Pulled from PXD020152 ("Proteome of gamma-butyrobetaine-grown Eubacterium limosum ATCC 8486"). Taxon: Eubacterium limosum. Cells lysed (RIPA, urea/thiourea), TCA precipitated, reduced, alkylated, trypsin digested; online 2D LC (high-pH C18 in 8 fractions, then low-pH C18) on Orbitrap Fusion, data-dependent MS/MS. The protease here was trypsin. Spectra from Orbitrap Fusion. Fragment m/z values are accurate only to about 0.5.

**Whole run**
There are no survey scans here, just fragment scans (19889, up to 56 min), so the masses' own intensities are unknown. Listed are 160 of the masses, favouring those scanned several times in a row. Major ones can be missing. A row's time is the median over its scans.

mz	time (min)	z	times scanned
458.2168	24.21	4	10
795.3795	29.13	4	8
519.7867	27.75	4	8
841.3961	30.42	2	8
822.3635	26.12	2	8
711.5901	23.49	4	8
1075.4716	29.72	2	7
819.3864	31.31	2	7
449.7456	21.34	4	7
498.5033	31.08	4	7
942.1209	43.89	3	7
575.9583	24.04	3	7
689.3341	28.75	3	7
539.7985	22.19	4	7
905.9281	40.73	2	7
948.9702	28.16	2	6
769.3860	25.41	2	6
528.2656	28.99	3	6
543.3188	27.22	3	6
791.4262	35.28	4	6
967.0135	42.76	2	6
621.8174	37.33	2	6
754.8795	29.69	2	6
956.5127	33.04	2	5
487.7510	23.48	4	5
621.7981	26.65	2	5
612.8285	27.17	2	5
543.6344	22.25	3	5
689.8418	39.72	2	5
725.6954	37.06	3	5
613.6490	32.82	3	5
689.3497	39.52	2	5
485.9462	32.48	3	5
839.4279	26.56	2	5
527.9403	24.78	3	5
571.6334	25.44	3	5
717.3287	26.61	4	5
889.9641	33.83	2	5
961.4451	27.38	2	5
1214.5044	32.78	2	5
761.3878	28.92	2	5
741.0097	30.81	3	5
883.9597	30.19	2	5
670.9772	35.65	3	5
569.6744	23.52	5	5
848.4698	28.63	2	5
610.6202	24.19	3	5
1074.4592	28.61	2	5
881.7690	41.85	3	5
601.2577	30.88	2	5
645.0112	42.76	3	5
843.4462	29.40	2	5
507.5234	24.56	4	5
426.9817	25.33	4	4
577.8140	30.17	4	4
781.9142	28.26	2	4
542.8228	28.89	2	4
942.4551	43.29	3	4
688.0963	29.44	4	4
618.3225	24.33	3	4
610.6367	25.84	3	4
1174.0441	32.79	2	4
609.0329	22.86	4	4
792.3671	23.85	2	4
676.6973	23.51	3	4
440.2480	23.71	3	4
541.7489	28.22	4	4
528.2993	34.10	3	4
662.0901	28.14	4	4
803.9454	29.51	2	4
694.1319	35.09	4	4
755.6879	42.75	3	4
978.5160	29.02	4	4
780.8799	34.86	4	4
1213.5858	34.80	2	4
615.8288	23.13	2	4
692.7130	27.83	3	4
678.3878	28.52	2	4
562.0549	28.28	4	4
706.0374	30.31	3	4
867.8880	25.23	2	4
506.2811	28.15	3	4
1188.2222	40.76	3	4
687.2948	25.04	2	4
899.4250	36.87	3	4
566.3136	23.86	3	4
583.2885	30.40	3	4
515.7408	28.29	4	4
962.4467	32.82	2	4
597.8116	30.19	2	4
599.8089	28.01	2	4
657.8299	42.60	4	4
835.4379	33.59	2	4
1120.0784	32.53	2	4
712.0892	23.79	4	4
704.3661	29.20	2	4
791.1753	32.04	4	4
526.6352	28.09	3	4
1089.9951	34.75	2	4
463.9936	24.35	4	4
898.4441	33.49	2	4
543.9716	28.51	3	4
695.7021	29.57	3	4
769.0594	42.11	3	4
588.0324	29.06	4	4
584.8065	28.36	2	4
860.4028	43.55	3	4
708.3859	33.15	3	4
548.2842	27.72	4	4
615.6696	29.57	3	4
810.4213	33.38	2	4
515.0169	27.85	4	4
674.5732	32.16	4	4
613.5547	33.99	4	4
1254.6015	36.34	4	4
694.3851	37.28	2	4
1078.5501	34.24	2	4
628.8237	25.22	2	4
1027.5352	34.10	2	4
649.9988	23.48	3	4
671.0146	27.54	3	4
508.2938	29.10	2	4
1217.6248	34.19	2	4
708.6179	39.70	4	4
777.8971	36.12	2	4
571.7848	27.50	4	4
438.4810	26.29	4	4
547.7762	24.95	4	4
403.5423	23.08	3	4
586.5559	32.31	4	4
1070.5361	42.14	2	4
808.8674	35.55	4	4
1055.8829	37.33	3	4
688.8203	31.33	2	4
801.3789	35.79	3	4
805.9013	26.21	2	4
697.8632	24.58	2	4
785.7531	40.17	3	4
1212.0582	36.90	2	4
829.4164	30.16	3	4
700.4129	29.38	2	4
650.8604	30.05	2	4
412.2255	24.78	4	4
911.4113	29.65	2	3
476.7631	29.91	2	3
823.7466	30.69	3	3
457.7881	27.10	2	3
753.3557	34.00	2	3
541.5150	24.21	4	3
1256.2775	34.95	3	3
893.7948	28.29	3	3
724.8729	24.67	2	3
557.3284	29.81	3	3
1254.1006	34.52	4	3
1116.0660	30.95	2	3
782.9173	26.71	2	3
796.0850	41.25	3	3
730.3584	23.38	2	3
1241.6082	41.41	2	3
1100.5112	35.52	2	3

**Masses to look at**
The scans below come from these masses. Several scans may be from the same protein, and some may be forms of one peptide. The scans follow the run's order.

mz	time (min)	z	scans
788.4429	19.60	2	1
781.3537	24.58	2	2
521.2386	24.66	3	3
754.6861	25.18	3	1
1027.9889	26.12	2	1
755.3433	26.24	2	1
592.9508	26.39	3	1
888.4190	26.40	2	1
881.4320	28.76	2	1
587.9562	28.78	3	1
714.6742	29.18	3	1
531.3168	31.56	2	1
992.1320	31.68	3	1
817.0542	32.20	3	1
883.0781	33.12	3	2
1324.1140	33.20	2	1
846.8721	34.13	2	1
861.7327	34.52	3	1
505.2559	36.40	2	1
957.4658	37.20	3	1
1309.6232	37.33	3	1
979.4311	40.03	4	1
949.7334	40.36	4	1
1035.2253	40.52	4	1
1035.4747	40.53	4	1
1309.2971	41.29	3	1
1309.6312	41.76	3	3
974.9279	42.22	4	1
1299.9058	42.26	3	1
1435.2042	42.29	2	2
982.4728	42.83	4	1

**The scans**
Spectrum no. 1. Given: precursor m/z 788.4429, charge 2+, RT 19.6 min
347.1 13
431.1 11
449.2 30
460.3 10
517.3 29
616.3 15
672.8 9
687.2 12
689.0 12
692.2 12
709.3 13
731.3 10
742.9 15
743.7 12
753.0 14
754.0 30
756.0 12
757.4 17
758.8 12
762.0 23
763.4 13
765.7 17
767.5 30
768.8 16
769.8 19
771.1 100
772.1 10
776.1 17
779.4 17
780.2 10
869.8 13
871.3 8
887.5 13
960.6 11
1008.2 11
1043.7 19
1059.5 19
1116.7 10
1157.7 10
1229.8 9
Fragment ions: {"y5": 517.3, "b11": 1059.5, "y11": 1043.7, "p-H2O 2+": 779.4, "y6": 616.3, "y3": 347.1, "y9": 887.5, "b10": 960.6, "b12": 1116.7, "y4": 460.3, "y15 2+": 731.3, "b13": 1229.8, "b9-H2O": 871.3}
Peptide: NAYALGVSLAVGIAEK 0.99
Protein: Glycerol-3-phosphate dehydrogenase (B2M23_10870, A0AAC9QUM0)

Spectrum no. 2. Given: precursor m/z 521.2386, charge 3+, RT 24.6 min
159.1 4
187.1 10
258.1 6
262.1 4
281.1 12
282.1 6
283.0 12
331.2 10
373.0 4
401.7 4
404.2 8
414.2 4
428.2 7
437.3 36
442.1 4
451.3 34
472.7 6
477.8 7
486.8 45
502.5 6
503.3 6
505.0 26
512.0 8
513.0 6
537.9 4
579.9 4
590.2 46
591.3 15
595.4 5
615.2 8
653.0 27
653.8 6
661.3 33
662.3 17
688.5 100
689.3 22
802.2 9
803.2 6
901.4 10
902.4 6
Fragment ions: {"y14 2+": 688.5, "y6": 590.2, "b10 2+": 486.8, "b9 2+": 451.3, "y7": 661.3, "y13 2+": 653.0, "y7 isotope": 662.3, "y6 isotope": 591.3, "y7 2+": 331.2, "b2": 187.1, "b9": 901.4, "b8": 802.2, "b13 2+": 615.2, "y4": 404.2, "b10-H2O 2+": 477.8, "y10 2+": 502.5, "b9 isotope": 902.4, "b8 isotope": 803.2, "b3": 258.1, "y12 2+": 595.4, "b9-H2O 2+": 442.1, "y11 2+": 537.9, "b8 2+": 401.7, "b12 2+": 579.9, "b4": 373.0, "y2": 262.1, "a2": 159.1}
Peptide: DAADDAKDVAADAADK 0.99
Protein: YtxH domain-containing protein (B2M23_11735, A0AAC9W2Y6)

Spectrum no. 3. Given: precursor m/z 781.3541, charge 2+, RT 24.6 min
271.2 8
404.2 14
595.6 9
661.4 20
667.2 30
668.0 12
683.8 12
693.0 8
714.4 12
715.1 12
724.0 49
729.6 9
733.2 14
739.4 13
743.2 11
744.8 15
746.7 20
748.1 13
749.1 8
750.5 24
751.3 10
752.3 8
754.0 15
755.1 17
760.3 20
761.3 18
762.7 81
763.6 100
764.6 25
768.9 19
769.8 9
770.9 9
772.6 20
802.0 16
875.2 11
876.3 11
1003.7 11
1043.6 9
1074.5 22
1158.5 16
Fragment ions: {"y15 2+": 724.0, "y11": 1074.5, "y7": 661.4, "p-H2O 2+": 772.6, "y8": 760.3, "b12": 1158.5, "y4": 404.2, "y9": 875.2}
Peptide: DAADDAKDVAADAADK 0.99
Protein: YtxH domain-containing protein (B2M23_11735, A0AAC9W2Y6)

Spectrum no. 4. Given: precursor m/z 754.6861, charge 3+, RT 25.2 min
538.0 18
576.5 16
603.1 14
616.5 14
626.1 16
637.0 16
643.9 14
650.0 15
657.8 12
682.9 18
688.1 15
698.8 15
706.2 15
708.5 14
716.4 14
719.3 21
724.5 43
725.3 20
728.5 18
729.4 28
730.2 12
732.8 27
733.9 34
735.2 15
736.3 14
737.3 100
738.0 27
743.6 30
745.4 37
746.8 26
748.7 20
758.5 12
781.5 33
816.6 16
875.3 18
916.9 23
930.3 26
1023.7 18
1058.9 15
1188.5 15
Fragment ions: {"y16 2+": 781.5, "b19 2+": 930.3, "y19 2+": 916.9, "p-H2O 3+": 748.7, "y11 2+": 538.0, "y21 2+": 1023.7, "y21 3+": 682.9, "y9": 875.3, "b22 3+": 706.2, "b22 2+": 1058.9, "b12": 1188.5}
Peptide: DTVDAAKDAADDAKDVAADAADK 0.90
Protein: YtxH domain-containing protein (B2M23_11735, A0AAC9W2Y6)

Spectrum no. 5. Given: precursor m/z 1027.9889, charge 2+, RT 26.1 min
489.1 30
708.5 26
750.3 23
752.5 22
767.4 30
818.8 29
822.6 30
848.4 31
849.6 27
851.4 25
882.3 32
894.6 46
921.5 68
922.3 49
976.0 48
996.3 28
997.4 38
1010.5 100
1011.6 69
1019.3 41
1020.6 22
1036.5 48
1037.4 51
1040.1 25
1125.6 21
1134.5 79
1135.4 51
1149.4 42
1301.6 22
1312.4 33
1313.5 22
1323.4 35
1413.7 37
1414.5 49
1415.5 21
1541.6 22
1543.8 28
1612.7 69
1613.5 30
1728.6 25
Fragment ions: {"b11": 1134.5, "y15": 1612.7, "y8": 921.5, "b11 isotope": 1135.4, "y8 isotope": 922.3, "y9": 1036.5, "y10": 1149.4, "p-H2O 2+": 1019.3, "y12": 1413.7, "y11": 1312.4, "y7": 822.6, "y15 isotope": 1613.5, "y6": 708.5, "y11 isotope": 1313.5, "y14": 1541.6}
Peptide: KQADAGATYIDVNC(cam)GNMVK 0.99
Protein: Methyltransferase-II (A0A191T864)

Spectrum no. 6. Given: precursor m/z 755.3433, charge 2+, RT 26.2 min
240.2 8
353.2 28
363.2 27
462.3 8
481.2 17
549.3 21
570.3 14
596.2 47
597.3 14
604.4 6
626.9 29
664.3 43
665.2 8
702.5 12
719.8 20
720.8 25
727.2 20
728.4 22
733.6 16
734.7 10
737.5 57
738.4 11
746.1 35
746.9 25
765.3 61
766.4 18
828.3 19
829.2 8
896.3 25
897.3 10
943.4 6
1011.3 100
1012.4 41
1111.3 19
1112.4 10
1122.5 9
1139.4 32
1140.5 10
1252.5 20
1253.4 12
Fragment ions: {"y9": 1011.3, "y7": 765.3, "b5-H2O": 596.2, "y6": 664.3, "y9 isotope": 1012.4, "p-H2O 2+": 746.1, "y10": 1139.4, "y11 2+": 626.9, "b3-H2O": 353.2, "y3": 363.2, "y8": 896.3, "y5": 549.3, "y11": 1252.5, "b6-H2O": 727.2, "b7-H2O": 828.3, "y7 isotope": 766.4, "b4-H2O": 481.2, "y10 2+": 570.3, "y11 isotope": 1253.4, "y8 isotope": 897.3, "y10 isotope": 1140.5, "b2-H2O": 240.2, "y6 isotope": 665.2, "y4": 462.3, "b8-H2O": 943.4}
Peptide: EQLQDMTDSVTDK 0.99
Protein: YtxH domain-containing protein (B2M23_11735, A0AAC9W2Y6)

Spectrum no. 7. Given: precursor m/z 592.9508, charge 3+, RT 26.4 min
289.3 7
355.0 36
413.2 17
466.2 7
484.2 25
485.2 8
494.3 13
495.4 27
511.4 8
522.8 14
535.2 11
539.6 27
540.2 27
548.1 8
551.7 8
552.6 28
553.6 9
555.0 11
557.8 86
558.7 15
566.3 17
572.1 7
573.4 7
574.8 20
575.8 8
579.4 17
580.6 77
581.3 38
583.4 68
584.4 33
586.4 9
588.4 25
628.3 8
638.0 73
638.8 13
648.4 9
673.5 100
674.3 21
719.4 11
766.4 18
Fragment ions: {"y14 2+": 673.5, "y13 2+": 638.0, "y10 2+": 495.4, "b5-H2O": 484.2, "y12 2+": 588.4, "y16 2+": 766.4, "b4-H2O": 413.2, "y7": 719.4, "y6-H2O": 586.4, "b5-H2O isotope": 485.2, "y16 3+": 511.4, "b13-H2O 2+": 628.3, "y3": 289.3}
Peptide: EDGEAVADAAKDTVDAAK as its M+1 isotope 0.99
Protein: YtxH domain-containing protein (B2M23_11735, A0AAC9W2Y6)

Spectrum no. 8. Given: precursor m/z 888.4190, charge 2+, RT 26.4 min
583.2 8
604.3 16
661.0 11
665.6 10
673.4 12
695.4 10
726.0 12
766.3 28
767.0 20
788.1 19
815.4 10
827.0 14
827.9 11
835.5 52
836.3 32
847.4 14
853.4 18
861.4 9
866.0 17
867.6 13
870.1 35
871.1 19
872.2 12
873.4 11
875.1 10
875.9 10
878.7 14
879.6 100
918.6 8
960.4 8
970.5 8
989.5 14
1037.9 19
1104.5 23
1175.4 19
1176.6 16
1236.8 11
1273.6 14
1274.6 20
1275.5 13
Fragment ions: {"p-H2O 2+": 879.6, "y11": 1104.5, "y13": 1274.6, "y12": 1175.4, "y6": 604.3, "y12 isotope": 1176.6, "y10": 989.5, "b13": 1273.6, "y8": 847.4, "y13 isotope": 1275.5, "y14 2+": 673.4, "b6-H2O": 583.2, "y9": 918.6}
Peptide: EDGEAVADAAKDTVDAAK 0.99
Protein: YtxH domain-containing protein (B2M23_11735, A0AAC9W2Y6)

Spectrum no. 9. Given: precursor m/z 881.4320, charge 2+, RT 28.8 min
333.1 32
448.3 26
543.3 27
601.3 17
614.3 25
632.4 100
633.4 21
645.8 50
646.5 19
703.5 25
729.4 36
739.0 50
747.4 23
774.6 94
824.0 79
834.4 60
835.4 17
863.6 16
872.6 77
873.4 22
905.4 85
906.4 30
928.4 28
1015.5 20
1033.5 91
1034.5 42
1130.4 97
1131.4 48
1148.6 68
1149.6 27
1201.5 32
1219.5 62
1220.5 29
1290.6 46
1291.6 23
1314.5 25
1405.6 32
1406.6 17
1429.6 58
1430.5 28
Fragment ions: {"y6": 632.4, "b12": 1130.4, "y16 2+": 774.6, "y10": 1033.5, "y9": 905.4, "y17 2+": 824.0, "p-H2O 2+": 872.6, "y11": 1148.6, "y12": 1219.5, "y8": 834.4, "b15": 1429.6, "y15 2+": 739.0, "y13 2+": 645.8, "b12 isotope": 1131.4, "y13": 1290.6, "y10 isotope": 1034.5, "b8 or y7-H2O": 729.4, "y3": 333.1, "b13": 1201.5, "y14": 1405.6, "y9 isotope": 906.4, "y12 isotope": 1220.5, "b15 isotope": 1430.5, "b10": 928.4, "y11 isotope": 1149.6, "b6 or y5-H2O": 543.3, "y4": 448.3, "b7": 614.3, "b14": 1314.5, "y14 2+": 703.5, "y7": 747.4, "y13 isotope": 1291.6, "y6 isotope": 633.4, "b11": 1015.5, "b13 2+ or y12-H2O 2+": 601.3, "y8 isotope": 835.4, "y14 isotope": 1406.6}
Peptide: DVAADAADKASDAIDSVK 0.99
Protein: YtxH domain-containing protein (B2M23_11735, A0AAC9W2Y6)

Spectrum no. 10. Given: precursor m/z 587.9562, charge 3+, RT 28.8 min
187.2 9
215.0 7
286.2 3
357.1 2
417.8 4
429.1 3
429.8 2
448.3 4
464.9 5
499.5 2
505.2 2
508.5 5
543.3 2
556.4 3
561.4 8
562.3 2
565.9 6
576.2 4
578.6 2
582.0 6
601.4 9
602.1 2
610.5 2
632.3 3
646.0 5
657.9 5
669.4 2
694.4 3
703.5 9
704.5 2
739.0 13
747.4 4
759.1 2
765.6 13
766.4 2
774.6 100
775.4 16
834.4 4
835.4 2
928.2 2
The same neutral mass as scan 9, at another charge and at about the same time. Recurring here: scan 9's y4, y6, y7, y8, y13 2+, y14 2+, y15 2+ and y16 2+.
Fragment ions: {"y16 2+": 774.6, "y16-H2O 2+": 765.6, "y15 2+": 739.0, "b13 2+": 601.4, "a2": 187.2, "y14 2+": 703.5, "y5": 561.4, "b2": 215.0, "b14 2+": 657.9, "b10 2+": 464.9, "y13 2+": 646.0, "y8 2+": 417.8, "y7": 747.4, "y4": 448.3, "y8": 834.4, "y6": 632.3, "b3": 286.2, "y14-H2O 2+": 694.4, "y12 2+": 610.5, "y8 isotope": 835.4, "b4": 357.1, "b6": 543.3, "y5 isotope": 562.3}
Peptide: DVAADAADKASDAIDSVK 0.99
Protein: YtxH domain-containing protein (B2M23_11735, A0AAC9W2Y6)

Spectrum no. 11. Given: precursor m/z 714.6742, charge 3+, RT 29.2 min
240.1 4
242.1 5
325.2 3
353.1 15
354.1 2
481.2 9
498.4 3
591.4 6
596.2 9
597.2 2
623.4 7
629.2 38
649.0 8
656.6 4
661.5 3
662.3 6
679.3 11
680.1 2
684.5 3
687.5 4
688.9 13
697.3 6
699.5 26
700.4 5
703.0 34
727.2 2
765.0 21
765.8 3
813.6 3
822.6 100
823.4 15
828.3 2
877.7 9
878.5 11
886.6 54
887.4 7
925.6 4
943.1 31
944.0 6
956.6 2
Fragment ions: {"y14 2+": 822.6, "y15 2+": 886.6, "y16 3+": 629.2, "y16 2+": 943.1, "y12 2+": 699.5, "y13 2+": 765.0, "b3-H2O": 353.1, "b4-H2O or b8 2+": 481.2, "b5-H2O": 596.2, "y11 2+": 649.0, "b2-H2O": 240.1, "y8 2+": 498.4, "b7-H2O": 828.3}
Peptide: EQLQDMTDSVTDKVNQYK 0.90
Protein: YtxH domain-containing protein (B2M23_11735, A0AAC9W2Y6)

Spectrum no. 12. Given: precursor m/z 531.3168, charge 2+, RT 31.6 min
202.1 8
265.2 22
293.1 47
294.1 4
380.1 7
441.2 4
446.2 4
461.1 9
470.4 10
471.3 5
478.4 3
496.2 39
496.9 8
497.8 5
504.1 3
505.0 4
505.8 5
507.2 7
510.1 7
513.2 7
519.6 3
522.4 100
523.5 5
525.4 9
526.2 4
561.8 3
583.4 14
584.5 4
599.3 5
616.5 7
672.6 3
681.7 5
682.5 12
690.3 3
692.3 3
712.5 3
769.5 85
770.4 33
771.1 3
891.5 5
Fragment ions: {"p-H2O 2+": 522.4, "y7": 769.5, "b2": 293.1, "y7 isotope": 770.4, "a2": 265.2, "y5": 583.4, "y6": 682.5, "y4": 470.4, "b4-H2O": 461.1, "b3": 380.1, "y5 isotope": 584.5}
Peptide: YESVLPLIK 0.99
Protein: Methyltransferase-II (A0A191T864)

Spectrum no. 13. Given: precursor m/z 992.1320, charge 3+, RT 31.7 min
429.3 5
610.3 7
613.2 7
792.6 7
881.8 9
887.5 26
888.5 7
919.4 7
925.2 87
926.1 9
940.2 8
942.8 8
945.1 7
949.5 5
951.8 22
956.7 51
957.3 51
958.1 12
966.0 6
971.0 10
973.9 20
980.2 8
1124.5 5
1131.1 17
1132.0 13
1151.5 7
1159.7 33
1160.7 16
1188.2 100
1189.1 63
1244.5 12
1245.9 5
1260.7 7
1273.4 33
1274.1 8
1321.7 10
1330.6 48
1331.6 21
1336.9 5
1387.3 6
Fragment ions: {"y22 2+": 1188.2, "y26 3+": 925.2, "y25 2+": 1330.6, "y21 2+": 1159.7, "y24 2+": 1273.4, "y25 3+": 887.5, "y17 2+": 951.8, "y20 2+": 1131.1, "y23 2+": 1244.5, "y5": 610.3, "y26 2+": 1387.3, "b4": 429.3}
Peptide: LSIN(deam)GIGGPC(cam)TSYELADKDNSAVAFC(cam)GR as its M+1 isotope 0.90
Protein: Glycerol-3-phosphate dehydrogenase (B2M23_10870, A0AAC9QUM0)

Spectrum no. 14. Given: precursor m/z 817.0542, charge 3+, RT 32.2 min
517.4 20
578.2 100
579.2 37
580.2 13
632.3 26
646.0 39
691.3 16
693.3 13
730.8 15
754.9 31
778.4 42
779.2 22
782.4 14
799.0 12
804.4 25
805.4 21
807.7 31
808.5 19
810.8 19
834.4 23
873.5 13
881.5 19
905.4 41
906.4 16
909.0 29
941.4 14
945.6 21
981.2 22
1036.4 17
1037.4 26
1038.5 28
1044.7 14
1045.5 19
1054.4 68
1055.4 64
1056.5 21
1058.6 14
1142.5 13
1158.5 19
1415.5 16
Fragment ions: {"y24 3+": 778.4, "y9": 905.4, "y13 2+": 646.0, "y23 3+": 754.9, "b17 2+": 807.7, "b19 2+": 909.0, "y21 2+": 1038.5, "y6": 632.3, "y8": 834.4, "y20 2+": 981.2, "y19 2+": 945.6, "y10 2+": 517.4, "b12": 1158.5, "y18 2+": 881.5, "p-H2O 3+": 810.8, "b15": 1415.5, "y9 isotope": 906.4, "b22 2+": 1058.6, "b24-H2O 2+": 1142.5, "b17-H2O 2+": 799.0}
Peptide: DAADDAKDVAADAADKASDAIDSVK as its M+1 isotope 0.90
Protein: YtxH domain-containing protein (B2M23_11735, A0AAC9W2Y6)

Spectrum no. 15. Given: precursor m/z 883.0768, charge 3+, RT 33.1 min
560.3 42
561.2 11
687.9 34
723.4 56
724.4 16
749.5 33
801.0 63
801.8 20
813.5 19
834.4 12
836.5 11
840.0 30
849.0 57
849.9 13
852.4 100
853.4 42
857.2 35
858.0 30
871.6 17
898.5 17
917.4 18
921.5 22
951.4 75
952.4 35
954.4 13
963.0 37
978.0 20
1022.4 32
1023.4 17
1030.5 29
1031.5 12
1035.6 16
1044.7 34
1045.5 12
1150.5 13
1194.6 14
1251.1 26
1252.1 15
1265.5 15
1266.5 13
Fragment ions: {"y7": 852.4, "y8": 951.4, "b16 2+": 849.0, "y6": 723.4, "y5": 560.3, "y7 isotope": 853.4, "b18 2+": 963.0, "y8 isotope": 952.4, "b19 2+": 1044.7, "b14 2+": 749.5, "y9": 1022.4, "b23 2+": 1251.1, "b15 2+": 813.5, "b17 2+": 898.5, "y9 isotope": 1023.4, "y6 isotope": 724.4, "b19-H2O 2+": 1035.6, "y11": 1265.5, "b22 2+ or y22-H2O 2+": 1194.6, "y11 isotope": 1266.5, "y10": 1150.5, "b18-NH3 2+ or b18-H2O 2+": 954.4, "y15 2+": 836.5, "y5 isotope": 561.2}
Peptide: IKDGAQDTFGDAYDQAVEYGENLK 0.90
Protein: YtxH domain-containing protein (B2M23_11735, A0AAC9W2Y6)

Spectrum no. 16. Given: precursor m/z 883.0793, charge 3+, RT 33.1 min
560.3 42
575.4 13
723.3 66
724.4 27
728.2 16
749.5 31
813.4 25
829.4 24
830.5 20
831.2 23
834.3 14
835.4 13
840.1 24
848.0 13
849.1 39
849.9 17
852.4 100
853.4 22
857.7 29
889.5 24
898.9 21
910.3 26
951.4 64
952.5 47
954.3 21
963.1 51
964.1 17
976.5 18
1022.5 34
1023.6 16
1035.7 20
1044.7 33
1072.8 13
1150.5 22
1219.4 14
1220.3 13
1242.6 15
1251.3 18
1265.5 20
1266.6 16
The same precursor as scan 15 and at about the same time. Recurring here: that scan's b23 2+, y5, y6, y7, y8, y9, y10 and y11.
Fragment ions: {"y7": 852.4, "y6": 723.3, "y8": 951.4, "b18 2+": 963.1, "y8 isotope": 952.5, "y5": 560.3, "b16 2+": 849.1, "y9": 1022.5, "b19 2+": 1044.7, "b14 2+": 749.5, "y6 isotope": 724.4, "y16 2+": 910.3, "b15 2+": 813.4, "b17-H2O 2+": 889.5, "b8": 829.4, "y7 isotope": 853.4, "y10": 1150.5, "b17 2+": 898.9, "y11": 1265.5, "b23 2+": 1251.3, "b9": 976.5, "y9 isotope": 1023.6, "b7": 728.2, "y11 isotope": 1266.6, "b12": 1219.4, "y7-H2O": 834.3, "b12 isotope": 1220.3}
Peptide: IKDGAQDTFGDAYDQAVEYGENLK 0.99
Protein: YtxH domain-containing protein (B2M23_11735, A0AAC9W2Y6)

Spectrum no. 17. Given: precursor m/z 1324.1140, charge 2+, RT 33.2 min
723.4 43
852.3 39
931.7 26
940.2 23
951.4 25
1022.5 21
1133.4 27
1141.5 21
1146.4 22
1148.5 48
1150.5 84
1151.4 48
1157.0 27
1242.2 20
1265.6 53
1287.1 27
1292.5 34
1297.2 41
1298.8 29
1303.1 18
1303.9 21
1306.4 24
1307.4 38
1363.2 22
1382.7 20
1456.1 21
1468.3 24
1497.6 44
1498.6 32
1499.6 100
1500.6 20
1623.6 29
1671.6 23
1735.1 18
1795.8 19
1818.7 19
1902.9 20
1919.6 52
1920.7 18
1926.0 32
The same neutral mass as scan 16, in a different charge state and at about the same time. The peaks in common include scan 16's y6, y7, y8, y9, y10 and y11.
Fragment ions: {"y13": 1499.6, "y10": 1150.5, "y11": 1265.6, "y17": 1919.6, "b11": 1148.5, "y10 isotope": 1151.4, "b14": 1497.6, "y6": 723.4, "y7": 852.3, "b14 isotope": 1498.6, "y8": 951.4, "y15": 1671.6, "y21 2+": 1146.4, "y9": 1022.5, "y13 isotope": 1500.6, "b13": 1382.7, "b17": 1795.8, "y16": 1818.7, "y17 isotope": 1920.7}
Peptide: IKDGAQDTFGDAYDQAVEYGENLK 0.90
Protein: YtxH domain-containing protein (B2M23_11735, A0AAC9W2Y6)

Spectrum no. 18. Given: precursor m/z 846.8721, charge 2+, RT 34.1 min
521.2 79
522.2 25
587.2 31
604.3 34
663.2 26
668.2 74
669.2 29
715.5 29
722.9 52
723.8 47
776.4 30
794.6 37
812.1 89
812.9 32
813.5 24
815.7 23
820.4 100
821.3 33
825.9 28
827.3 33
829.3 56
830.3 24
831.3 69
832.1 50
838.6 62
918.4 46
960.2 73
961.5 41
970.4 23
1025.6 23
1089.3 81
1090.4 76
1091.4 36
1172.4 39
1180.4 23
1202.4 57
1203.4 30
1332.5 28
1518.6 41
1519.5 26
Fragment ions: {"y8": 1089.3, "y4": 521.2, "y5": 668.2, "y7": 960.2, "y6": 831.3, "y9": 1202.4, "y11 2+": 722.9, "b12": 1518.6, "b9": 1172.4, "b5": 604.3, "b5-NH3": 587.2, "y9 isotope": 1203.4, "y5 isotope": 669.2, "b10": 1332.5, "b12 isotope": 1519.5, "y4 isotope": 522.2, "b8": 1025.6}
Peptide: TFNQLEEYFC(cam)GER 0.99
Protein: Methylated-DNA--protein-cysteine methyltransferase (PTZ04_03075, A0ABT5UMJ2)

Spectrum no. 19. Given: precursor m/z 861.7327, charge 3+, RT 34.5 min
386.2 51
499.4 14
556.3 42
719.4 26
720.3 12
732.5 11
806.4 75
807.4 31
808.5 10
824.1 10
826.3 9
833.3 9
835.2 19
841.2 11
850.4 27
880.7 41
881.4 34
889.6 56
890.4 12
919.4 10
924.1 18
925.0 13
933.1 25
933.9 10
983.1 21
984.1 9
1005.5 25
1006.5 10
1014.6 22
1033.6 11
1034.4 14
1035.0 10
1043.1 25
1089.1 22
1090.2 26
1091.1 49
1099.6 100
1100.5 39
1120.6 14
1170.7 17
Fragment ions: {"b19 2+": 1099.6, "y7": 806.4, "b15 2+": 889.6, "y3": 386.2, "y5": 556.3, "y7 isotope": 807.4, "y6": 719.4, "b16 2+": 933.1, "b17-H2O 2+": 1005.5, "b18 2+": 1043.1, "y19 2+": 1089.1, "b17 2+": 1014.6, "y17 2+": 983.1, "b16-H2O 2+": 924.1, "y20 2+": 1170.7, "y10": 1120.6, "y4": 499.4, "y6 isotope": 720.3, "y9": 1033.6, "b12 2+": 732.5, "y8": 919.4, "b14 2+": 833.3}
Peptide: QDYPDVHFMC(cam)GLSNISYGLPNR 0.99
Protein: Methyltransferase-II (A0A191T864)

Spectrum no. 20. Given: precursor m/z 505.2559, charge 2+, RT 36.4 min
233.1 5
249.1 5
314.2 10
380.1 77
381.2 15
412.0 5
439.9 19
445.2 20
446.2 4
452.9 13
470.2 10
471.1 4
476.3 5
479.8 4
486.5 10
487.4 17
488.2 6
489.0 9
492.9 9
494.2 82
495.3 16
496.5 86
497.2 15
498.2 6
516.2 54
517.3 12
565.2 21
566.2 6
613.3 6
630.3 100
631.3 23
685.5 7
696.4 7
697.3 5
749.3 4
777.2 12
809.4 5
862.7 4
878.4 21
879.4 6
Fragment ions: {"b6": 630.3, "p-H2O 2+": 496.5, "y4": 494.2, "y3": 380.1, "b5": 516.2, "b6 isotope": 631.3, "b8": 878.4, "y5": 565.2, "b4": 445.2, "y4 isotope": 495.3, "y3 isotope": 381.2, "p-NH3 2+": 497.2, "b7": 777.2, "b5 isotope": 517.3, "b3": 314.2, "y6": 696.4, "b8 isotope": 879.4, "y5 isotope": 566.2, "b6-NH3": 613.3, "y2": 233.1, "y4-H2O": 476.3, "y7": 809.4, "a7": 749.3, "b4 isotope": 446.2}
Peptide: AEIMANFTI 0.99
Protein: MBL fold metallo-hydrolase (B2M23_08910, A0AAC9W344)

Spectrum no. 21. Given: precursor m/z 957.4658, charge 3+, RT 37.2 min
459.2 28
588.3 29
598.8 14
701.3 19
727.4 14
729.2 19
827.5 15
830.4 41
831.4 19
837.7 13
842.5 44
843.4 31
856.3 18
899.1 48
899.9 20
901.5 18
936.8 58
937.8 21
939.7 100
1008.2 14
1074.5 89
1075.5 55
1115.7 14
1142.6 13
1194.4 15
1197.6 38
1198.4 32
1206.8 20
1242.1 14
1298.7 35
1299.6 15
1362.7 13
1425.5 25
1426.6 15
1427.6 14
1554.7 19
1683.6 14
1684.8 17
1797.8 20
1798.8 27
Fragment ions: {"y9": 1074.5, "y9 isotope": 1075.5, "b15 2+": 899.1, "b14 2+": 842.5, "y7": 830.4, "b10 or b20-H2O 2+": 1197.6, "b22 2+": 1298.7, "y5": 588.3, "y4": 459.2, "b12": 1425.5, "b20 2+": 1206.8, "b13": 1554.7, "y7 isotope": 831.4, "y6": 701.3, "y15 2+": 901.5, "b7": 856.3, "b14 isotope": 1684.8, "y20 2+": 1194.4, "b12 isotope": 1426.6, "y17 2+": 1008.2, "b14": 1683.6, "b6": 727.4, "b21 2+": 1242.1, "b23 2+": 1362.7, "y14 2+": 837.7}
Peptide: IQEIQDEVNQDIEELN(deam)EELEALQK 0.95
Protein: YtxH domain-containing protein (B2M23_11735, A0AAC9W2Y6)

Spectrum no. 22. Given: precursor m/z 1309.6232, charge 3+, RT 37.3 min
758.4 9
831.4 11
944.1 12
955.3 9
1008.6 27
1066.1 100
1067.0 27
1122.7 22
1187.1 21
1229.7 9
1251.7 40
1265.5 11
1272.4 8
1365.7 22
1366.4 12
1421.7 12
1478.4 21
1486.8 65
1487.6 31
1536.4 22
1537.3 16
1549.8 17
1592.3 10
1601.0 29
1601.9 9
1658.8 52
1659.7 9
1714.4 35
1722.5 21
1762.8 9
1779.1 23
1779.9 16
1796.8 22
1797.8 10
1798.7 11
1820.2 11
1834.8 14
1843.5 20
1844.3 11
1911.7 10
Relative to scan 21, this peptide measures about 1056.47 Da heavier. Shifted by that mass, divided by the ion's charge: scan 21's y14 2+ to 1365.7 (y25 2+ here), y17 2+ to 1536.4 (y28 2+ here), y20 2+ to 1722.5 (y31 2+ here).
Fragment ions: {"y20 2+": 1066.1, "y27 2+": 1486.8, "y30 2+": 1658.8, "y23 2+": 1251.7, "y29 2+": 1601.0, "y19 2+": 1008.6, "y32 2+": 1779.1, "y25 2+": 1365.7, "b15": 1796.8, "y28 2+": 1536.4, "y21 2+": 1122.7, "y31 2+": 1722.5, "y22 2+": 1187.1, "y33 2+": 1843.5, "y18 2+": 944.1, "y9": 831.4, "b32 2+": 1820.2, "b15 isotope": 1797.8, "b16": 1911.7, "b31 2+": 1762.8, "y15 2+": 758.4, "b8": 955.3}
Peptide: IQEIQDEVNQDIEELN(deam)EELEALQKEDGEAVADAAK 0.95
Protein: YtxH domain-containing protein (B2M23_11735, A0AAC9W2Y6)

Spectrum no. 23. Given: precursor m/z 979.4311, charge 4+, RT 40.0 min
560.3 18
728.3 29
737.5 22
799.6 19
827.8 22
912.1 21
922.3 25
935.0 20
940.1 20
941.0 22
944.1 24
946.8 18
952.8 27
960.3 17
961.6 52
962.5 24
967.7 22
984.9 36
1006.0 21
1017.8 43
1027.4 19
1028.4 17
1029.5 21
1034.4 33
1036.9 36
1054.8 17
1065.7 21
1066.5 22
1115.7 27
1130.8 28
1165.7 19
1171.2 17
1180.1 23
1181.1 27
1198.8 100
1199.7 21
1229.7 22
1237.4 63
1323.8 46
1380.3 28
Fragment ions: {"y18 2+": 1034.4, "b21 2+": 1130.8, "b18 2+": 952.8, "y19 2+": 1115.7, "y20 2+": 1180.1, "y21 2+": 1229.7, "y16 2+": 941.0, "y9": 1027.4, "y20-H2O 2+": 1171.2, "b10-H2O": 960.3}
Peptide: DGAQDTFGDAYDQAVEYGENLKEQLQDM(ox)TDSVTDK as its M+2 isotope 0.90
Protein: YtxH domain-containing protein (B2M23_11735, A0AAC9W2Y6)

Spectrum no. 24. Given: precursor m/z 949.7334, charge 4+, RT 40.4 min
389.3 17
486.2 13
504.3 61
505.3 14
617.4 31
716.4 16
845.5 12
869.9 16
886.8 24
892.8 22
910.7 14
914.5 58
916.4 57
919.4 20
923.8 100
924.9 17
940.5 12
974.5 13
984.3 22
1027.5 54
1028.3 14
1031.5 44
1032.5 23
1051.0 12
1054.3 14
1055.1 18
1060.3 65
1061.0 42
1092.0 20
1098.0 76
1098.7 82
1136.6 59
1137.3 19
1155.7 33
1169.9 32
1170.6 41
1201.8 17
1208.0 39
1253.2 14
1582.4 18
Fragment ions: {"b31 3+": 1098.0, "b19 2+ or b30 3+": 1060.3, "y4": 504.3, "b32 3+": 1136.6, "b29 3+": 1027.5, "y9": 1031.5, "b34 3+": 1208.0, "b33 3+": 1169.9, "y5": 617.4, "y9 isotope": 1032.5, "b28 3+": 984.3, "y3": 389.3, "y6": 716.4, "b24 3+": 869.9, "y4 isotope": 505.3, "b23 2+": 1253.2, "y8": 974.5, "y4-H2O": 486.2, "b19-H2O 2+": 1051.0, "y7": 845.5}
Peptide: LKAEGIADDDMYFDPLVKPISSVTSAGEEVLDTIR as its M+1 isotope 0.90
Protein: Methyltransferase-II (A0A191T864)

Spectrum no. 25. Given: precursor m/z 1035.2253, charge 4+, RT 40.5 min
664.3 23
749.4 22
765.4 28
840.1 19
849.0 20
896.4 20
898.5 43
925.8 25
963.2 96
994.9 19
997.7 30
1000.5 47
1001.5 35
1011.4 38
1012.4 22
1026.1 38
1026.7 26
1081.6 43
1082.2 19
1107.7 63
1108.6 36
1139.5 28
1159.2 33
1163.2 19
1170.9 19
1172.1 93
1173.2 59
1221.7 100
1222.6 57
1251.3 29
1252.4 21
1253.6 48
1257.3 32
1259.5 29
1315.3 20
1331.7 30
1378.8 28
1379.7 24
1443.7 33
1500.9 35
Compared with scan 16, the neutral mass is about 1490.66 Da heavier. The peaks in common include scan 16's b14 2+, b16 2+, b17 2+, b18 2+ and b23 2+.
Fragment ions: {"y21 2+": 1221.7, "b18 2+": 963.2, "y20 2+": 1172.1, "y19 2+": 1107.7, "b27 3+": 1000.5, "b17 2+": 898.5, "b29 3+": 1081.6, "y9": 1011.4, "y18 2+": 1026.1, "b31 3+": 1159.2, "b26 2+": 1443.7, "y22 2+": 1257.3, "y17 2+ or y26 3+": 997.7, "b34 3+": 1259.5, "b23 2+": 1251.3, "y7": 765.4, "y24 2+": 1378.8, "y10": 1139.5, "y6": 664.3, "y9 isotope": 1012.4, "b14 2+": 749.4, "y8": 896.4, "b24 2+": 1315.3, "b16 2+": 849.0, "y20-H2O 2+": 1163.2}
Peptide: IKDGAQDTFGDAYDQAVEYGENLKEQLQDMTDSVTDK 0.99
Protein: YtxH domain-containing protein (B2M23_11735, A0AAC9W2Y6)

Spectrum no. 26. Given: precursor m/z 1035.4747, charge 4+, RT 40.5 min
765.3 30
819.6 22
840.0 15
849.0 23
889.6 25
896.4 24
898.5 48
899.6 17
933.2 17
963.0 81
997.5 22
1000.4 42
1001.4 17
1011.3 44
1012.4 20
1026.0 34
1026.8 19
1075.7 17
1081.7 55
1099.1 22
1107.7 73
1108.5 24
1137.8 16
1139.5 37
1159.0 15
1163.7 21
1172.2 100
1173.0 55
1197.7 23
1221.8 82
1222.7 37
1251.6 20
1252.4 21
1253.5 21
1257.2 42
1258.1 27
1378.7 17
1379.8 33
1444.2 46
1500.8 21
Fragment ions: {"y20 2+": 1172.2, "y21 2+": 1221.8, "b18 2+ or b26 3+": 963.0, "y19 2+": 1107.7, "b29 3+": 1081.7, "b17 2+": 898.5, "y9": 1011.3, "y22 2+": 1257.2, "y10": 1139.5, "y18 2+": 1026.0, "b25 2+": 1379.8, "y7": 765.3, "y8": 896.4, "b16 2+": 849.0, "y17 2+ or y26 3+": 997.5, "y14 2+": 819.6, "y11": 1252.4, "y9 isotope": 1012.4, "y24 2+": 1378.7, "y16 2+": 933.2, "b21 2+ or y30 3+": 1137.8, "b31 3+": 1159.0}
Peptide: IKDGAQDTFGDAYDQAVEYGENLKEQLQDMTDSVTDK as its M+1 isotope 0.85
Protein: YtxH domain-containing protein (B2M23_11735, A0AAC9W2Y6)

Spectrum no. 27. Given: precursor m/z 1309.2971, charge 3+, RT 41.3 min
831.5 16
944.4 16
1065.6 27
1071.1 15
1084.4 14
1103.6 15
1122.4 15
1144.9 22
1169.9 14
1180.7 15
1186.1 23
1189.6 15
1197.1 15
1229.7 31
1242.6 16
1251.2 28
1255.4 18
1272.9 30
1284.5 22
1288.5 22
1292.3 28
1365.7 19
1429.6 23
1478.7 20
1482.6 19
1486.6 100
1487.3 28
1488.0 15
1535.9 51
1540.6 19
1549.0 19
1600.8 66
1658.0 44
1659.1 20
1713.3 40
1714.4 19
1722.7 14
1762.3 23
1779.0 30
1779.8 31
Relative to scan 22, this peptide measures about 0.98 Da lighter. Recurring here: that scan's b31 2+, y9, y18 2+, y21 2+ and y27 2+.
Fragment ions: {"y27 2+": 1486.6, "y28 2+": 1535.9, "y30 2+": 1658.0, "y23 2+": 1251.2, "y20 2+": 1065.6, "y32 3+": 1186.1, "y26 2+": 1429.6, "b31 2+": 1762.3, "y9": 831.5, "y18 2+": 944.4, "y21 2+": 1122.4, "b20-H2O 2+": 1197.1}
Peptide: IQEIQDEVNQDIEELNEELEALQKEDGEAVADAAK 0.90
Protein: YtxH domain-containing protein (B2M23_11735, A0AAC9W2Y6)

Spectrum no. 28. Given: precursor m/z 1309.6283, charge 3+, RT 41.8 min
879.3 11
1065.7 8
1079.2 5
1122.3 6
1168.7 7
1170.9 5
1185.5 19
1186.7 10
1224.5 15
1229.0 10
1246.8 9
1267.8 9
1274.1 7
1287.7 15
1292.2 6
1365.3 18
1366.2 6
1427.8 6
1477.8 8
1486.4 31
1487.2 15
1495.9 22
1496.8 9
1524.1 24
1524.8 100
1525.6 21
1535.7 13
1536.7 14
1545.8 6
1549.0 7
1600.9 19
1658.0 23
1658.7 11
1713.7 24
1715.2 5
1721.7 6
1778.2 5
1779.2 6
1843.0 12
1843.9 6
Fragment ions: {"y27 2+": 1486.4, "y30 2+": 1658.0, "y12-H2O": 1185.5, "y25 2+": 1365.3, "b13-H2O": 1536.7, "y28 2+": 1535.7, "y33 2+": 1843.0, "y17 2+": 879.3, "y33 3+": 1229.0, "y22 2+": 1186.7, "y20 2+": 1065.7, "y14-NH3": 1427.8, "y21 2+": 1122.3, "y31 2+": 1721.7, "y32 2+": 1778.2}
Peptide: IQEIQDEVNQDIEELNEELEALQKEDGEAVADAAK as its M+1 isotope 0.85
Protein: YtxH domain-containing protein (B2M23_11735, A0AAC9W2Y6)

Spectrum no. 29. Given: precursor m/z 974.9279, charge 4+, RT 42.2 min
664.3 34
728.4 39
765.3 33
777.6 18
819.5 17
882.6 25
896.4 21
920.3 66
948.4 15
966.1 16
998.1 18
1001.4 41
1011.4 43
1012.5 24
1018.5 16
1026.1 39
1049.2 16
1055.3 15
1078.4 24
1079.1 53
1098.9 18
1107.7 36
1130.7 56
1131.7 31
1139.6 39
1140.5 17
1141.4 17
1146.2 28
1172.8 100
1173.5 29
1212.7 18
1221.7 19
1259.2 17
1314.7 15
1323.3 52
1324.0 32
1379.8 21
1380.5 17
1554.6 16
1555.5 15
Compared with scan 25, this peptide measures about 241.19 Da lighter. Shared peaks include that scan's y6, y7, y8, y9, y10, y18 2+, y19 2+ and y21 2+. Shifted by that mass, divided by the ion's charge: that scan's b16 2+ to 728.4 (b14 2+ here), b23 2+ to 1130.7 (b21 2+ here), b26 2+ to 1323.3 (b24 2+ here).
Fragment ions: {"b21 2+": 1130.7, "b24 2+": 1323.3, "y9": 1011.4, "y10": 1139.6, "b14 2+": 728.4, "y18 2+": 1026.1, "y19 2+": 1107.7, "y6": 664.3, "y7": 765.3, "y9 isotope": 1012.5, "b25 2+": 1379.8, "y8": 896.4, "y21 2+": 1221.7, "y21-H2O 2+ or y32-H2O 3+": 1212.7, "y10 isotope": 1140.5, "y12": 1380.5, "y14 2+": 819.5, "b23 2+": 1259.2, "b15": 1554.6, "b15 isotope": 1555.5}
Peptide: DGAQDTFGDAYDQAVEYGENLKEQLQDMTDSVTDK 0.90
Protein: YtxH domain-containing protein (B2M23_11735, A0AAC9W2Y6)

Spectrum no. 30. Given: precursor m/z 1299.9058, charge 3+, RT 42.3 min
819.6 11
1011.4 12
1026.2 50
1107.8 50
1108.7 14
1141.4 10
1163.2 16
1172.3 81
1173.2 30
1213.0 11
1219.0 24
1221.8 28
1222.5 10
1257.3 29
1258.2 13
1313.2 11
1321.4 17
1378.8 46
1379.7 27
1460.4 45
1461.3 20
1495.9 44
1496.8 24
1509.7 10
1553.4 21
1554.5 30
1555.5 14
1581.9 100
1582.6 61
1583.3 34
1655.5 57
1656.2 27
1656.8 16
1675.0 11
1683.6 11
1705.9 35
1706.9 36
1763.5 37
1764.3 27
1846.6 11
Fragment ions: {"y28 2+": 1581.9, "y20 2+": 1172.3, "y29 2+": 1655.5, "y19 2+": 1107.8, "y18 2+": 1026.2, "y24 2+": 1378.8, "y25 2+": 1460.4, "y26 2+": 1495.9, "y31 2+": 1763.5, "y30 2+": 1705.9, "b15": 1554.5, "y22 2+": 1257.3, "y21 2+": 1221.8, "y27 2+": 1553.4, "y23 2+": 1321.4, "y20-H2O 2+": 1163.2, "b15 isotope": 1555.5, "y9": 1011.4, "b16": 1683.6, "b30 2+": 1675.0, "y14 2+": 819.6, "b17": 1846.6, "y13": 1509.7, "b11": 1141.4}
Peptide: DGAQDTFGDAYDQAVEYGENLKEQLQDMTDSVTDK as its M+1 isotope 0.99
Protein: YtxH domain-containing protein (B2M23_11735, A0AAC9W2Y6)

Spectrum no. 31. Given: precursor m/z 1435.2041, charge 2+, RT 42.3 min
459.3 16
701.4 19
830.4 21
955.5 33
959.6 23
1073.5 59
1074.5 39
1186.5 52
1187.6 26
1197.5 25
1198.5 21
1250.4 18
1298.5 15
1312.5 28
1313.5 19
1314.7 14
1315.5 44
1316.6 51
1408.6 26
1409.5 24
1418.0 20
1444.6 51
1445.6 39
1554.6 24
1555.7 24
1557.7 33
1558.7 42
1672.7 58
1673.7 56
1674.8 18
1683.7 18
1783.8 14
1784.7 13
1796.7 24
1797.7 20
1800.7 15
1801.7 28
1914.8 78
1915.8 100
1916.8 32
Compared with scan 21, this peptide measures about 0.98 Da lighter. Shared peaks include scan 21's b13, b14, y4, y6 and y7.
Fragment ions: {"y16 isotope": 1915.8, "y16": 1914.8, "y9": 1073.5, "y14": 1672.7, "y14 isotope": 1673.7, "y10": 1186.5, "y12": 1444.6, "y11": 1315.5, "y12 isotope": 1445.6, "y9 isotope": 1074.5, "y13": 1557.7, "b8": 955.5, "b11": 1312.5, "y10 isotope": 1187.6, "b12-NH3": 1408.6, "b10": 1197.5, "b13 isotope": 1555.7, "b15": 1796.7, "b12-NH3 isotope": 1409.5, "b13": 1554.6, "y8": 959.6, "b10 isotope": 1198.5, "y7": 830.4, "b15 isotope": 1797.7, "y6": 701.4, "b11 isotope": 1313.5, "y21 2+": 1250.4, "b14": 1683.7, "y4": 459.3, "y11-NH3": 1298.5, "y15": 1800.7, "y15-NH3": 1783.8, "y15-NH3 isotope": 1784.7}
Peptide: IQEIQDEVNQDIEELNEELEALQK 0.99
Protein: YtxH domain-containing protein (B2M23_11735, A0AAC9W2Y6)

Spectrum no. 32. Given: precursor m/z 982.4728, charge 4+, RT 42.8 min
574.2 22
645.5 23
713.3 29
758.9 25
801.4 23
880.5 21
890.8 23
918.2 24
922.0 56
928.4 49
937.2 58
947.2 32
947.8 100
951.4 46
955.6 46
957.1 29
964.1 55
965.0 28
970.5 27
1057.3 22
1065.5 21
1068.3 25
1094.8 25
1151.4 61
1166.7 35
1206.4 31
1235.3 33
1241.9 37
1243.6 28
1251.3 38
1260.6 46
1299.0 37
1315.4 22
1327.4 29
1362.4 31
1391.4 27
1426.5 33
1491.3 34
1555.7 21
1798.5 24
Fragment ions: {"b8": 955.6, "y23 2+": 1251.3, "b21 2+": 1241.9, "b22 2+": 1299.0, "b25 2+": 1491.3, "b12 or b24 2+": 1426.5, "b20 2+": 1206.4, "b23 2+": 1362.4, "y7": 645.5, "y20-NH3 2+ or y11-H2O": 1057.3, "y6": 574.2, "b13": 1555.7, "y20 2+": 1065.5}
Peptide: IQEIQDEVN(deam)QDIEELNEELEALQKEDGEAVADAAK 0.25; IQEIQDEVNQDIEELNEELEALQKEDGEAVADAAK as its M+1 isotope 0.10; IQEIQDEVNQ(deam)DIEELNEELEALQKEDGEAVADAAK 0.10
Protein: YtxH domain-containing protein (B2M23_11735, A0AAC9W2Y6), if the peptide is right

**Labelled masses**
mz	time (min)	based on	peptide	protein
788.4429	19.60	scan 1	NAYALGVSLAVGIAEK	Glycerol-3-phosphate dehydrogenase (A0AAC9QUM0)
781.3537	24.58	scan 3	DAADDAKDVAADAADK	YtxH domain-containing protein (A0AAC9W2Y6)
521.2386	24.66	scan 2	DAADDAKDVAADAADK	YtxH domain-containing protein (A0AAC9W2Y6)
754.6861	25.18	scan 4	DTVDAAKDAADDAKDVAADAADK	YtxH domain-containing protein (A0AAC9W2Y6)
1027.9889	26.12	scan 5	KQADAGATYIDVNC(cam)GNMVK	Methyltransferase-II (A0A191T864)
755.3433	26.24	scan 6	EQLQDMTDSVTDK	YtxH domain-containing protein (A0AAC9W2Y6)
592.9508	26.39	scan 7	EDGEAVADAAKDTVDAAK as its M+1 isotope	YtxH domain-containing protein (A0AAC9W2Y6)
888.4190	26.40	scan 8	EDGEAVADAAKDTVDAAK	YtxH domain-containing protein (A0AAC9W2Y6)
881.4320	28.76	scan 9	DVAADAADKASDAIDSVK	YtxH domain-containing protein (A0AAC9W2Y6)
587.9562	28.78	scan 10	DVAADAADKASDAIDSVK	YtxH domain-containing protein (A0AAC9W2Y6)
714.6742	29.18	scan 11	EQLQDMTDSVTDKVNQYK	YtxH domain-containing protein (A0AAC9W2Y6)
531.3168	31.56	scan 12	YESVLPLIK	Methyltransferase-II (A0A191T864)
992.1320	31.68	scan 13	LSIN(deam)GIGGPC(cam)TSYELADKDNSAVAFC(cam)GR as its M+1 isotope	Glycerol-3-phosphate dehydrogenase (A0AAC9QUM0)
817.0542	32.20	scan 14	DAADDAKDVAADAADKASDAIDSVK as its M+1 isotope	YtxH domain-containing protein (A0AAC9W2Y6)
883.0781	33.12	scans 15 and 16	IKDGAQDTFGDAYDQAVEYGENLK	YtxH domain-containing protein (A0AAC9W2Y6)
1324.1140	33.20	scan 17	IKDGAQDTFGDAYDQAVEYGENLK	YtxH domain-containing protein (A0AAC9W2Y6)
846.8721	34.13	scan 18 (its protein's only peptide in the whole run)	TFNQLEEYFC(cam)GER	Methylated-DNA--protein-cysteine methyltransferase (A0ABT5UMJ2) (rests on one peptide)
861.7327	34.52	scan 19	QDYPDVHFMC(cam)GLSNISYGLPNR	Methyltransferase-II (A0A191T864)
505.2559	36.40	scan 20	AEIMANFTI	MBL fold metallo-hydrolase (A0AAC9W344)
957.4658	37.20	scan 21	IQEIQDEVNQDIEELN(deam)EELEALQK	YtxH domain-containing protein (A0AAC9W2Y6)
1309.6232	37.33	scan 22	IQEIQDEVNQDIEELN(deam)EELEALQKEDGEAVADAAK	YtxH domain-containing protein (A0AAC9W2Y6)
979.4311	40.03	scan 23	DGAQDTFGDAYDQAVEYGENLKEQLQDM(ox)TDSVTDK as its M+2 isotope	YtxH domain-containing protein (A0AAC9W2Y6)
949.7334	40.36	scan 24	LKAEGIADDDMYFDPLVKPISSVTSAGEEVLDTIR as its M+1 isotope	Methyltransferase-II (A0A191T864)
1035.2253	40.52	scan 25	IKDGAQDTFGDAYDQAVEYGENLKEQLQDMTDSVTDK	YtxH domain-containing protein (A0AAC9W2Y6)
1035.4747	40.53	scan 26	IKDGAQDTFGDAYDQAVEYGENLKEQLQDMTDSVTDK as its M+1 isotope	YtxH domain-containing protein (A0AAC9W2Y6)
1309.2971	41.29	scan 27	IQEIQDEVNQDIEELNEELEALQKEDGEAVADAAK	YtxH domain-containing protein (A0AAC9W2Y6)
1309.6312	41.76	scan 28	IQEIQDEVNQDIEELNEELEALQKEDGEAVADAAK as its M+1 isotope	YtxH domain-containing protein (A0AAC9W2Y6)
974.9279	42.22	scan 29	DGAQDTFGDAYDQAVEYGENLKEQLQDMTDSVTDK	YtxH domain-containing protein (A0AAC9W2Y6)
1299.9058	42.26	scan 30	DGAQDTFGDAYDQAVEYGENLKEQLQDMTDSVTDK as its M+1 isotope	YtxH domain-containing protein (A0AAC9W2Y6)
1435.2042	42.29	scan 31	IQEIQDEVNQDIEELNEELEALQK	YtxH domain-containing protein (A0AAC9W2Y6)
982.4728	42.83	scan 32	IQEIQDEVN(deam)QDIEELNEELEALQKEDGEAVADAAK (only a guess)	YtxH domain-containing protein (A0AAC9W2Y6), if the peptide is right

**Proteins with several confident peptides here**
- Scans 1 and 13: 2 peptides of Glycerol-3-phosphate dehydrogenase (B2M23_10870, A0AAC9QUM0). These scans cover residues 135-162 and 198-213 of its 346 residues.
- Scans 2, 3, 4, 6, 7, 8, 9, 10, 11, 14, 15, 16, 17, 21, 22, 23, 25, 26, 27, 28, 29, 30 and 31: 12 peptides of YtxH domain-containing protein (B2M23_11735, A0AAC9W2Y6). These scans cover residues 38-79 and 86-152 of its 161 residues. Scan 32 may belong here too.
- Scans 5, 12, 19 and 24: 4 peptides of Methyltransferase-II (A0A191T864). These scans cover residues 34-52, 107-115, 149-183 and 187-208 of its 271 residues.